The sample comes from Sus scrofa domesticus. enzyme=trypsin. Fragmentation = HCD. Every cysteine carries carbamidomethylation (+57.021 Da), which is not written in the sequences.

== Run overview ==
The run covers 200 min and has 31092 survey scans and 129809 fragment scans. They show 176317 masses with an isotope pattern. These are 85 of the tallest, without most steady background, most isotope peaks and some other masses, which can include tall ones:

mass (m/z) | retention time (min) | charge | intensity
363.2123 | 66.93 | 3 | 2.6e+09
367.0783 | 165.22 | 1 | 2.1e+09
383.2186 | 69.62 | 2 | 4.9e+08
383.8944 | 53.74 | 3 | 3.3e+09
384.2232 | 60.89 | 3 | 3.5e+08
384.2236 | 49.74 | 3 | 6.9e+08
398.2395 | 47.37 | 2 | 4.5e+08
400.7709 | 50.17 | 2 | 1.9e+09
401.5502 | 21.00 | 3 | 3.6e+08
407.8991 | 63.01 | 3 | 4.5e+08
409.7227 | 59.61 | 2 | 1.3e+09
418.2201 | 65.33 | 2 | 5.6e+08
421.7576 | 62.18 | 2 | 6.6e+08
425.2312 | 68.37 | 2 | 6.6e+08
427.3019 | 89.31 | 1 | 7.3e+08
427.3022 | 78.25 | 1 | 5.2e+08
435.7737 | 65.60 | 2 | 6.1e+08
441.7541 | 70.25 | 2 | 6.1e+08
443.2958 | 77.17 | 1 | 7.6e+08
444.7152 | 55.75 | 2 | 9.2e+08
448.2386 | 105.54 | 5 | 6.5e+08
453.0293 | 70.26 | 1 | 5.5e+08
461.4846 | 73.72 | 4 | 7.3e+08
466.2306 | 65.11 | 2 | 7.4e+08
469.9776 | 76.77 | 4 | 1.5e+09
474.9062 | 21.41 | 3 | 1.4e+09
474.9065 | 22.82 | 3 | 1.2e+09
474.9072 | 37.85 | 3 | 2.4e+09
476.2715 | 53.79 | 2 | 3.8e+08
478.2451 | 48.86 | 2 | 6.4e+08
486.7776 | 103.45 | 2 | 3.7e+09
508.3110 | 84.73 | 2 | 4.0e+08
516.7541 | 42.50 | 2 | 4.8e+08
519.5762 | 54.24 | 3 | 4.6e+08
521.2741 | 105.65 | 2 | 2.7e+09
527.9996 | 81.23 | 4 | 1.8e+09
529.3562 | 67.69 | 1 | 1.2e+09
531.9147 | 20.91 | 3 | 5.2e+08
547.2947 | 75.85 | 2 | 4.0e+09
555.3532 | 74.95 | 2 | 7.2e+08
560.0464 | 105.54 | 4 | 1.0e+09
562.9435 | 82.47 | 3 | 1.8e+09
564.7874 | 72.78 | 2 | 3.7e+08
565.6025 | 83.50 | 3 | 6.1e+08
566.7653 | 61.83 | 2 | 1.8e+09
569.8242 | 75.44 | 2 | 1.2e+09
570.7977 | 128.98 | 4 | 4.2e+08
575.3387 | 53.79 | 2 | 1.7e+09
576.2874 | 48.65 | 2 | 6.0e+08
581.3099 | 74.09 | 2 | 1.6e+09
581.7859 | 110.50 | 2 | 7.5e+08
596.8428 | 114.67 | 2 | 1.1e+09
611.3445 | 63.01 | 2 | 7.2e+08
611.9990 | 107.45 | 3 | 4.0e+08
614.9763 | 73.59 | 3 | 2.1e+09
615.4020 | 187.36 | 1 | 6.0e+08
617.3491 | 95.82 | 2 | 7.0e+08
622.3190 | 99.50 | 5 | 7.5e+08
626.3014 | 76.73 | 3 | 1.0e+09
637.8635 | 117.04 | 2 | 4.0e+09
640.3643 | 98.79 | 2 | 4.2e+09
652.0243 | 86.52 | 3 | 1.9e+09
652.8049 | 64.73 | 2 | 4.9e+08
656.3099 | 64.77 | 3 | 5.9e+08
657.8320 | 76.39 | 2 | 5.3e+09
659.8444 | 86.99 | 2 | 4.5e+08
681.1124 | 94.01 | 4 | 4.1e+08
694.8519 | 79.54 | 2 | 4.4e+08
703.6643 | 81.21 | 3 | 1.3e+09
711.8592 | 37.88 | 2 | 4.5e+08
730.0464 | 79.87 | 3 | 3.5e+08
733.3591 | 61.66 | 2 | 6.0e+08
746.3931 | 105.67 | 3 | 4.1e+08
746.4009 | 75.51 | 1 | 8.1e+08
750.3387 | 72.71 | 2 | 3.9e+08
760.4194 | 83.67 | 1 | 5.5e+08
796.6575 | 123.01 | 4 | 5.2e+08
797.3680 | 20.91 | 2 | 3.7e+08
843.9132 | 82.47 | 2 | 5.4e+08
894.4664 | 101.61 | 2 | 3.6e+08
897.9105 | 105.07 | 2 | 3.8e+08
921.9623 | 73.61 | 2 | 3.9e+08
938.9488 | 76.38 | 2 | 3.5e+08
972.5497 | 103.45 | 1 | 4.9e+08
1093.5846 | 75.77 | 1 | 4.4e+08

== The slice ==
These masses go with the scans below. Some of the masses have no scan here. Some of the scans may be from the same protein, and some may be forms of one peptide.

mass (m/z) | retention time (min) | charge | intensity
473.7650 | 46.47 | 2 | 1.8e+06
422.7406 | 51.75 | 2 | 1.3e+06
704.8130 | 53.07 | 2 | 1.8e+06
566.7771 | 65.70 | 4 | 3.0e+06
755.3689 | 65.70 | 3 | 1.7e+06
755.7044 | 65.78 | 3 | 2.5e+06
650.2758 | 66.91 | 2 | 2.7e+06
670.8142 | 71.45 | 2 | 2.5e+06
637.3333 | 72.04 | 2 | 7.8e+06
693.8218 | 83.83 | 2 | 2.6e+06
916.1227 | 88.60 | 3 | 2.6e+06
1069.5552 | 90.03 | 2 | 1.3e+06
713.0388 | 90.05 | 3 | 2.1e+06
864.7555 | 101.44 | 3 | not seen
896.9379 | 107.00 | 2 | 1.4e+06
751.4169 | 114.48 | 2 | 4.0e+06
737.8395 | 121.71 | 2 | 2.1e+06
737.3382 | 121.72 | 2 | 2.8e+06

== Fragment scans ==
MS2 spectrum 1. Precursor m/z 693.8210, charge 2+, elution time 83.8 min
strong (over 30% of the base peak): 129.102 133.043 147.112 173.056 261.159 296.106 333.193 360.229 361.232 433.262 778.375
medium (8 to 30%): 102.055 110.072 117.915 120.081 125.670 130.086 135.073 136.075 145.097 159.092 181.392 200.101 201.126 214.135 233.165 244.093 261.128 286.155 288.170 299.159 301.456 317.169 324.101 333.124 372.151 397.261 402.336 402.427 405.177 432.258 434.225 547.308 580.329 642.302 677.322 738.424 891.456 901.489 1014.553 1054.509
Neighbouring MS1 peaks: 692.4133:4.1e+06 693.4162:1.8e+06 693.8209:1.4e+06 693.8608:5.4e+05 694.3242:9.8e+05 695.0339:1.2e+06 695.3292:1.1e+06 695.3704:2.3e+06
Top hit: TACYITGWGETK, 0.99
Annotated peaks: 102.055 (immonium E), 129.102 (y1-H2O), 130.086 (y1-NH3), 133.043 (immonium C(cam)), 136.075 (immonium Y), 145.097 (a2), 147.112 (y1), 159.092 (immonium W), 333.124 (b3), 434.225 (y4), 677.322 (y6), 778.375 (y7), 891.456 (y8), 1054.509 (y9)

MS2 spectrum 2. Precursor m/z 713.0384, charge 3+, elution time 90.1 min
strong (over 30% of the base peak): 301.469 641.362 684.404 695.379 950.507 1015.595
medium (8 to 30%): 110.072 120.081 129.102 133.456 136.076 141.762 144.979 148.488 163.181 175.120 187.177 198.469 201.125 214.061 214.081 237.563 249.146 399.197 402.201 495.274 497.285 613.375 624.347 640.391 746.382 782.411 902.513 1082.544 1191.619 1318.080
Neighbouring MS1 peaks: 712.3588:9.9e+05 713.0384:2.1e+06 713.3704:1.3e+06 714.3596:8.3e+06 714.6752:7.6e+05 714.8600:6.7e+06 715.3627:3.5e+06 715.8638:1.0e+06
Top hit: QFIAAQSLSPGSPASPTPPAGR, 0.90
Annotated peaks: 120.081 (immonium F), 175.120 (y1), 249.146 (y5++), 497.285 (y5), 695.379 (y7), 746.382 (b7), 782.411 (y8), 950.507 (y10), 1191.619 (y13)

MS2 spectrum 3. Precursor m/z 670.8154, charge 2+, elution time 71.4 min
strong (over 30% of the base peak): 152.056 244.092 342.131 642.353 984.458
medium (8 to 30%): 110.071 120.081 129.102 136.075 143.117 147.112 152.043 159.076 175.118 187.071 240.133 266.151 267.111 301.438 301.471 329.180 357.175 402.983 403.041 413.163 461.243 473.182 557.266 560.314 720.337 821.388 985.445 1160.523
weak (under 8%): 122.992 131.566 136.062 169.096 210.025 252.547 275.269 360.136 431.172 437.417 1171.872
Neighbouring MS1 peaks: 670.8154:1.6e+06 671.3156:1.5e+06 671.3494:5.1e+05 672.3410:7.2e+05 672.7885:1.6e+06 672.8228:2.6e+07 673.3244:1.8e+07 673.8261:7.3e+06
Top hit: DAGIYTCVATNR, 0.99
Annotated peaks: 136.075 (immonium Y), 159.076 (a2), 175.118 (y1), 187.071 (b2), 244.092 (b3), 329.180 (a4), 357.175 (b4), 461.243 (y4), 560.314 (y5), 720.337 (y6), 821.388 (y7), 984.458 (y8)

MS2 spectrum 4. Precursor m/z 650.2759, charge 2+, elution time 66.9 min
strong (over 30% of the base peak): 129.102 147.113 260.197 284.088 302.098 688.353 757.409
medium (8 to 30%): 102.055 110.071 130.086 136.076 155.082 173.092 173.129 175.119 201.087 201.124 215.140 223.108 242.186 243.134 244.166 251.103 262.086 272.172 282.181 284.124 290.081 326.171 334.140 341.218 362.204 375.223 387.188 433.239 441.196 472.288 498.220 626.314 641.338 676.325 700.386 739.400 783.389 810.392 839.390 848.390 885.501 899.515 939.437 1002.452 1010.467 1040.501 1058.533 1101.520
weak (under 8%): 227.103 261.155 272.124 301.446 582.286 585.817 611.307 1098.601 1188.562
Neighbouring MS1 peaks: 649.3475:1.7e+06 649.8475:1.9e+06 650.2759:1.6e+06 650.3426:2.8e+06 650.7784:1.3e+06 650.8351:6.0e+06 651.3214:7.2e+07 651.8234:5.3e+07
Top hit: CEAETNFICR, 0.90
Annotated peaks: 102.055 (immonium E), 175.119 (y1), 262.086 (a2), 290.081 (b2), 810.392 (y6), 939.437 (y7), 1010.467 (y8)

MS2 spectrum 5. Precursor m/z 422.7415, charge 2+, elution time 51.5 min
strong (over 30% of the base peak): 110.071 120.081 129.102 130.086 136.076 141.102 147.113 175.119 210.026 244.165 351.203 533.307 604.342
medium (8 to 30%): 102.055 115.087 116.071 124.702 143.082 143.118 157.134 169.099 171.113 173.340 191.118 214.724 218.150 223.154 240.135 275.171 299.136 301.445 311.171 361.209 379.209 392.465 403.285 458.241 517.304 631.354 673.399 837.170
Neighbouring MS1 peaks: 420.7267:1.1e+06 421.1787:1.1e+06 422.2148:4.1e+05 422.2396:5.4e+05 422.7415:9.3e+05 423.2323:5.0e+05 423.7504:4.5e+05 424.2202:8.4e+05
Top hit: AAPAAAFPK with an M+1 precursor, 0.98
Annotated peaks: 115.087 (a2), 120.081 (immonium F), 129.102 (y1-H2O), 130.086 (y1-NH3), 143.082 (b2), 147.113 (y1), 240.135 (b3), 244.165 (y2), 311.171 (b4), 351.203 (y7++), 458.241 (PAAAF internal), 533.307 (y5), 604.342 (y6)

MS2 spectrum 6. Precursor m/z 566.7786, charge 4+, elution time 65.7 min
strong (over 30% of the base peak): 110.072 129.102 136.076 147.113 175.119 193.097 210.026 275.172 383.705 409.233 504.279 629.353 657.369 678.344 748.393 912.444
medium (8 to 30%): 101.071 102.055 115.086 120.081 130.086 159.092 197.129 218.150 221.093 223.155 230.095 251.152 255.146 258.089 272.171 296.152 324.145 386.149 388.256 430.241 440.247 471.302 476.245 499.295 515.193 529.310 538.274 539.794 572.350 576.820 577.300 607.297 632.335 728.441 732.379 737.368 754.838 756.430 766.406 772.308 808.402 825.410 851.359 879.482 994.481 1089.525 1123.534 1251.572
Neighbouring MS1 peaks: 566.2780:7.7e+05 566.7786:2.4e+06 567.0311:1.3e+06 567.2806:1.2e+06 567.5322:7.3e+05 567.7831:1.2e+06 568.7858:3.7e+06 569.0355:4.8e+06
Top hit: RATTVAGVPCQEWAAQEPHR, 0.99
Annotated peaks: 101.071 (immonium Q), 102.055 (immonium E), 110.072 (immonium H), 159.092 (immonium W), 175.119 (y1), 386.149 (PCQ internal), 409.233 (y3), 430.241 (b4), 515.193 (PCQE internal), 529.310 (b5), 538.274 (y4), 657.369 (b7), 728.441 (a8), 737.368 (y6), 754.838 (y12++), 756.430 (b8), 772.308 (PCQEWA internal), 808.402 (y7), 994.481 (y8), 1123.534 (y9), 1251.572 (y10)
Probably co-isolated: HWSPVEDICTAKPR [z=3] - 272.171 (y2), 324.145 (b2), 471.302 (y4), 572.350 (y5), 607.297 (b5), 732.379 (y6)

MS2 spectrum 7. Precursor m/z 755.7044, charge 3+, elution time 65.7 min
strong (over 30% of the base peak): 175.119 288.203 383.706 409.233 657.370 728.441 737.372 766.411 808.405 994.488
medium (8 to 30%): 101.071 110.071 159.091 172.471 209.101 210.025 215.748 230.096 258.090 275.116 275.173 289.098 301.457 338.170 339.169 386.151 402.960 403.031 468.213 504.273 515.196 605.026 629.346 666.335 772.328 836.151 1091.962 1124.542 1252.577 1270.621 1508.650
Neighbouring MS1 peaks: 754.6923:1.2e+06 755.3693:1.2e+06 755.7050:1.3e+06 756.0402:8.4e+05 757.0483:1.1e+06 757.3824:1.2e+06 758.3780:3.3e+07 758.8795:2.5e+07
Top hit: RATTVAGVPCQEWAAQEPHR with an M+1 precursor, 0.90
Annotated peaks: 101.071 (immonium Q), 110.071 (immonium H), 159.091 (immonium W), 175.119 (y1), 230.096 (PC-CO internal), 258.090 (PC internal), 289.098 (CQ internal), 386.151 (PCQ internal), 409.233 (y3), 515.196 (PCQE internal), 657.370 (b7), 666.335 (y5), 737.372 (y6), 808.405 (y7), 994.488 (y8), 1124.542 (b11-NH3), 1270.621 (b12), 1508.650 (y12)

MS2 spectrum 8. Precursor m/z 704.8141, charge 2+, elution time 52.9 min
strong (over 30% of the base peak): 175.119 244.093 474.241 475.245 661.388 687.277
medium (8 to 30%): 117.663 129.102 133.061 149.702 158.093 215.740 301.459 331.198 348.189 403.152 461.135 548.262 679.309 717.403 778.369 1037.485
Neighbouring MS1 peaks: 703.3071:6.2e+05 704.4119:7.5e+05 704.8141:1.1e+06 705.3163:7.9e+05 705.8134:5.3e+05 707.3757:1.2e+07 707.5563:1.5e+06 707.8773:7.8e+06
Top hit: DQQCVVMAENSK, 0.99
Annotated peaks: 129.102 (y1-H2O), 244.093 (b2), 348.189 (y3), 548.262 (y5), 679.309 (y6), 778.369 (y7), 1037.485 (y9)

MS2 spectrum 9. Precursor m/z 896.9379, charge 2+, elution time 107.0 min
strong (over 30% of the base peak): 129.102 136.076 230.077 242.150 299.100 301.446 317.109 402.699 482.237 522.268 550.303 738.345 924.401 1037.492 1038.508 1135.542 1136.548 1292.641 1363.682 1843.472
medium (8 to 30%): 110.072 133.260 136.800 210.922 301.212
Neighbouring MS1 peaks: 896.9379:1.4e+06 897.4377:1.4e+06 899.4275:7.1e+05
Top hit: NDSLAGVVIADSEYPSR, 0.99
Annotated peaks: 136.076 (immonium Y), 230.077 (b2), 242.150 (LAG internal), 299.100 (b3-H2O), 317.109 (b3), 522.268 (y4), 738.345 (y6), 924.401 (y8), 1037.492 (y9), 1038.508 (b11-NH3), 1136.548 (y10), 1292.641 (y12), 1363.682 (y13)

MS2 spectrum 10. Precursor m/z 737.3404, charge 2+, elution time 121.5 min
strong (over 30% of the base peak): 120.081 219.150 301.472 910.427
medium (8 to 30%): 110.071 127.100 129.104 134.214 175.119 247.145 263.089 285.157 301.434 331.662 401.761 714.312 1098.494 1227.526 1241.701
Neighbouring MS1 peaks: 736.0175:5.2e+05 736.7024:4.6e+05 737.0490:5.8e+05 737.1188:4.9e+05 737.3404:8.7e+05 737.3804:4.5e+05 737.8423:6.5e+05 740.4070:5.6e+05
Top hit: VFEGMPVTFMCR, 0.90
Annotated peaks: 120.081 (immonium F), 175.119 (y1), 219.150 (a2), 247.145 (b2), 714.312 (y5), 910.427 (y7), 1098.494 (y9), 1227.526 (y10)

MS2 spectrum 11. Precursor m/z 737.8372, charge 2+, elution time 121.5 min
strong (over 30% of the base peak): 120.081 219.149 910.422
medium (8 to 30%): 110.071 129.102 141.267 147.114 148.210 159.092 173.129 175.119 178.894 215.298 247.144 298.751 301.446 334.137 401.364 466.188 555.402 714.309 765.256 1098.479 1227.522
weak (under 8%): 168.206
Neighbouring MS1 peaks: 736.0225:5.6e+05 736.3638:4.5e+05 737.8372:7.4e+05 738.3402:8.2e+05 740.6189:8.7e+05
Top hit: VFEGMPVTFMCR with an M+1 precursor, 0.99
Annotated peaks: 120.081 (immonium F), 175.119 (y1), 219.149 (a2), 247.144 (b2), 334.137 (FEG internal), 466.188 (y3), 714.309 (y5), 910.422 (y7), 1098.479 (y9), 1227.522 (y10)

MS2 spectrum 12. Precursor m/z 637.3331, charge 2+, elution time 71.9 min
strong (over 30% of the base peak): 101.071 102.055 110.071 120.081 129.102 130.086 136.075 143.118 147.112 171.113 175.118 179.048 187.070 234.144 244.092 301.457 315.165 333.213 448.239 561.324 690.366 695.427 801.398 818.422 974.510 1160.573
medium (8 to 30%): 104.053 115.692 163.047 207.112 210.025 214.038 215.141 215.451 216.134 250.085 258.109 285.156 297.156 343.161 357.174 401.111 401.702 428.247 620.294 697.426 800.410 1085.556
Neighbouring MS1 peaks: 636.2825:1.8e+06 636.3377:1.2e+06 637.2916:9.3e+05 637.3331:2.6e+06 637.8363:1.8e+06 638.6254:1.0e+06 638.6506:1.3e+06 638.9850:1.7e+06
Top hit: LGEGVQEIDVSK, 0.99
Annotated peaks: 101.071 (immonium Q), 102.055 (immonium E), 129.102 (y1-H2O), 130.086 (y1-NH3), 143.118 (a2), 147.112 (y1), 171.113 (b2), 187.070 (GE internal), 216.134 (y2-H2O), 234.144 (y2), 244.092 (GEG internal), 258.109 (QE internal), 285.156 (GVQ internal), 333.213 (y3), 343.161 (GEGV internal), 357.174 (b4), 448.239 (y4), 561.324 (y5), 690.366 (y6), 800.410 (y7-H2O), 801.398 (y7-NH3), 818.422 (y7), 974.510 (y9), 1085.556 (y10-H2O), 1160.573 (y11)

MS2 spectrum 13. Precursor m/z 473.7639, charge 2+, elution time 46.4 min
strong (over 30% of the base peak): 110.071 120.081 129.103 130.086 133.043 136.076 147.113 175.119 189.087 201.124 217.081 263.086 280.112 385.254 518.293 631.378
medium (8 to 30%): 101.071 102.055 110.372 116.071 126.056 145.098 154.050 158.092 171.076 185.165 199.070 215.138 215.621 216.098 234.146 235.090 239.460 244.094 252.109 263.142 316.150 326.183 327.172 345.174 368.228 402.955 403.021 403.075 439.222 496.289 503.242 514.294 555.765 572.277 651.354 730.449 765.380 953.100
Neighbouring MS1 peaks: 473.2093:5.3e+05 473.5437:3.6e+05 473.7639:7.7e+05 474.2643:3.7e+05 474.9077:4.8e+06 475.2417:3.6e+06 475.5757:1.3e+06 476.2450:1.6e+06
Top hit: SEVLGVQSK, 0.99
Annotated peaks: 101.071 (immonium Q), 102.055 (immonium E), 129.103 (y1-H2O), 130.086 (y1-NH3), 147.113 (y1), 189.087 (a2), 199.070 (b2-H2O), 217.081 (b2), 234.146 (y2), 316.150 (b3), 345.174 (y3-NH3), 518.293 (y5), 631.378 (y6), 730.449 (y7)

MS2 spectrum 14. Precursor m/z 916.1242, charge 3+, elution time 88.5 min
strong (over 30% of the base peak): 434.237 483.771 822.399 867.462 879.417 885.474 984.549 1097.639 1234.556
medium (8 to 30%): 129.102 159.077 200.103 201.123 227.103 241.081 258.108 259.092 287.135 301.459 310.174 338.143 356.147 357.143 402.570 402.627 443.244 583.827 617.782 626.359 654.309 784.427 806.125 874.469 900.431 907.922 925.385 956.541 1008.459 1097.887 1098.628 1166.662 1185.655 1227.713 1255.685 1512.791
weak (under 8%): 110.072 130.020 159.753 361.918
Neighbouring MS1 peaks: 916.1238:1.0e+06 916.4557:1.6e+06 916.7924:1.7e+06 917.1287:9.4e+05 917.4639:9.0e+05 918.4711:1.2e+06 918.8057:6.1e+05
Top hit: RLLGADSATVLSAQEPEEGPASQEYK, 0.90
Annotated peaks: 129.102 (y1-H2O), 159.077 (SA internal), 200.103 (AQ internal), 201.123 (TV internal), 227.103 (EP internal), 241.081 (EE-H2O internal), 258.108 (QE internal), 259.092 (EE internal), 287.135 (SAQ internal), 310.174 (y2), 434.237 (b9-H2O++), 443.244 (b9++), 483.771 (b10-H2O++), 583.827 (b12-H2O++), 617.782 (y11++), 626.359 (b6), 654.309 (y5), 784.427 (b8), 822.399 (y7), 867.462 (b9-H2O), 879.417 (y8), 885.474 (b9), 984.549 (b10), 1008.459 (y9), 1097.639 (b11), 1166.662 (b12-H2O), 1234.556 (y11), 1255.685 (b13), 1512.791 (b15)

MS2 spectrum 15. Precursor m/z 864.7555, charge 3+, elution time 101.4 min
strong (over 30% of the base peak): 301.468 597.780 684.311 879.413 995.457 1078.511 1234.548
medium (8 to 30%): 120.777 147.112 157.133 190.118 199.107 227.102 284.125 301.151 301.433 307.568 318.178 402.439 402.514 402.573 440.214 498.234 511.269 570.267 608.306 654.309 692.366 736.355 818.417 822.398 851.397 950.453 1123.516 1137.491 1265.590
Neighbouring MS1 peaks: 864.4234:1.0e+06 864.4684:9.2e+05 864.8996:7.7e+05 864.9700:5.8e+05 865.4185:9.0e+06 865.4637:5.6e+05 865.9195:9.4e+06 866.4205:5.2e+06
Top hit: LLGADSATVLSAQEPEEGPASQEYK with an M+2 precursor, 0.90
Annotated peaks: 147.112 (y1), 440.214 (y8++), 654.309 (y5), 822.398 (y7), 879.413 (y8), 1137.491 (y10), 1234.548 (y11)

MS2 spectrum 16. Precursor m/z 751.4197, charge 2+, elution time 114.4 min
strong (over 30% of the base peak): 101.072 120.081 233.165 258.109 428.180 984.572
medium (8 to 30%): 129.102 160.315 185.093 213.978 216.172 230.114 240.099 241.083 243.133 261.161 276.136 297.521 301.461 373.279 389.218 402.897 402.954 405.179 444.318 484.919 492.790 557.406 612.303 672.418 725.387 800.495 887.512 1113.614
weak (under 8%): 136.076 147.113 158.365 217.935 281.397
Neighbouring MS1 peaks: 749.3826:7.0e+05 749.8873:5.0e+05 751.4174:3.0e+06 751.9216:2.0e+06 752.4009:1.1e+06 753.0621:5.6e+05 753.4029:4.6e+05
Top hit: LFQEPSGADIALLK, 0.99
Annotated peaks: 101.072 (immonium Q), 120.081 (immonium F), 129.102 (y1-H2O), 147.113 (y1), 185.093 (PS internal), 230.114 (QE-CO internal), 233.165 (a2), 240.099 (QE-H2O internal), 258.109 (QE internal), 261.161 (b2), 276.136 (FQ internal), 373.279 (y3), 389.218 (b3), 405.179 (FQE internal), 428.180 (PSGAD internal), 444.318 (y4), 492.790 (y10++), 557.406 (y5), 800.495 (y8), 887.512 (y9), 984.572 (y10), 1113.614 (y11)

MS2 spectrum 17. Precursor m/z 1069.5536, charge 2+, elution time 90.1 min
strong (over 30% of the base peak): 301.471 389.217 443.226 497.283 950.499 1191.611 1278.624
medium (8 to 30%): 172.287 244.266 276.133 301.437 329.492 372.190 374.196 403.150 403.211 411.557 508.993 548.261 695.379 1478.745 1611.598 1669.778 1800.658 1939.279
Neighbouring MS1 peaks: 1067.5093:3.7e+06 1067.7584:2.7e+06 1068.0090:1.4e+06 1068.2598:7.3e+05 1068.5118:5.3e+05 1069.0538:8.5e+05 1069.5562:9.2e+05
Top hit: QFIAAQSLSPGSPASPTPPAGR with an M+1 precursor, 0.90
Annotated peaks: 276.133 (b2), 372.190 (b3-NH3), 389.217 (b3), 443.226 (b4-NH3), 497.283 (y5), 695.379 (y7), 950.499 (y10), 1191.611 (y13), 1278.624 (y14), 1478.745 (y16)

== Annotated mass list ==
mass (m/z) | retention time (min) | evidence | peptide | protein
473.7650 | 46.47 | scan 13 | SEVLGVQSK | Synaptobrevin homolog YKT6 (A0A8D0WLE5)
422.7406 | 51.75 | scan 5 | AAPAAAFPK with an M+1 precursor | Palladin (A0A8D1TUV3)
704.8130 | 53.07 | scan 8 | DQQCVVMAENSK | PLG
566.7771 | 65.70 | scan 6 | RATTVAGVPCQEWAAQEPHR | PLG
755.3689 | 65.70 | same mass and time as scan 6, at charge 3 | RATTVAGVPCQEWAAQEPHR | PLG
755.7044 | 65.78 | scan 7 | RATTVAGVPCQEWAAQEPHR with an M+1 precursor | PLG
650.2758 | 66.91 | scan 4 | CEAETNFICR | PLG
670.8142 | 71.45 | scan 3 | DAGIYTCVATNR | Palladin (A0A8D1TUV3)
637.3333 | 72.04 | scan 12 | LGEGVQEIDVSK | PLG
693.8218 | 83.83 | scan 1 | TACYITGWGETK | PLG
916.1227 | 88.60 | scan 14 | RLLGADSATVLSAQEPEEGPASQEYK | Palladin (A0A8D1TUV3)
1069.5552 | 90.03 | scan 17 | QFIAAQSLSPGSPASPTPPAGR with an M+1 precursor | Palladin (A0A8D1TUV3)
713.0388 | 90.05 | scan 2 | QFIAAQSLSPGSPASPTPPAGR | Palladin (A0A8D1TUV3)
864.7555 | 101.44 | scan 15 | LLGADSATVLSAQEPEEGPASQEYK with an M+2 precursor | Palladin (A0A8D1TUV3)
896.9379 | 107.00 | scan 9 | NDSLAGVVIADSEYPSR | Synaptobrevin homolog YKT6 (A0A8D0WLE5)
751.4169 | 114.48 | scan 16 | LFQEPSGADIALLK | a variant or close relative of PLG
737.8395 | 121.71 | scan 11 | VFEGMPVTFMCR with an M+1 precursor | Palladin (A0A8D1TUV3)
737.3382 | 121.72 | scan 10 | VFEGMPVTFMCR | Palladin (A0A8D1TUV3)

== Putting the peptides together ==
- Scans 1, 4, 6, 7, 8, 12 and 16: 6 peptides of Plasminogen (PLG, P06867) or of its close relatives.
- Scans 2, 3, 5, 10, 11, 14, 15 and 17: 6 peptides of Palladin (A0A8D1TUV3). These scans cover residues 720-741, 828-836, 888-913, 965-976 and 1155-1166 of its 1336 residues.
- Scans 9 and 13: 2 peptides of Synaptobrevin homolog YKT6 (A0A8D0WLE5). These scans cover residues 72-88 and 174-182 of its 198 residues.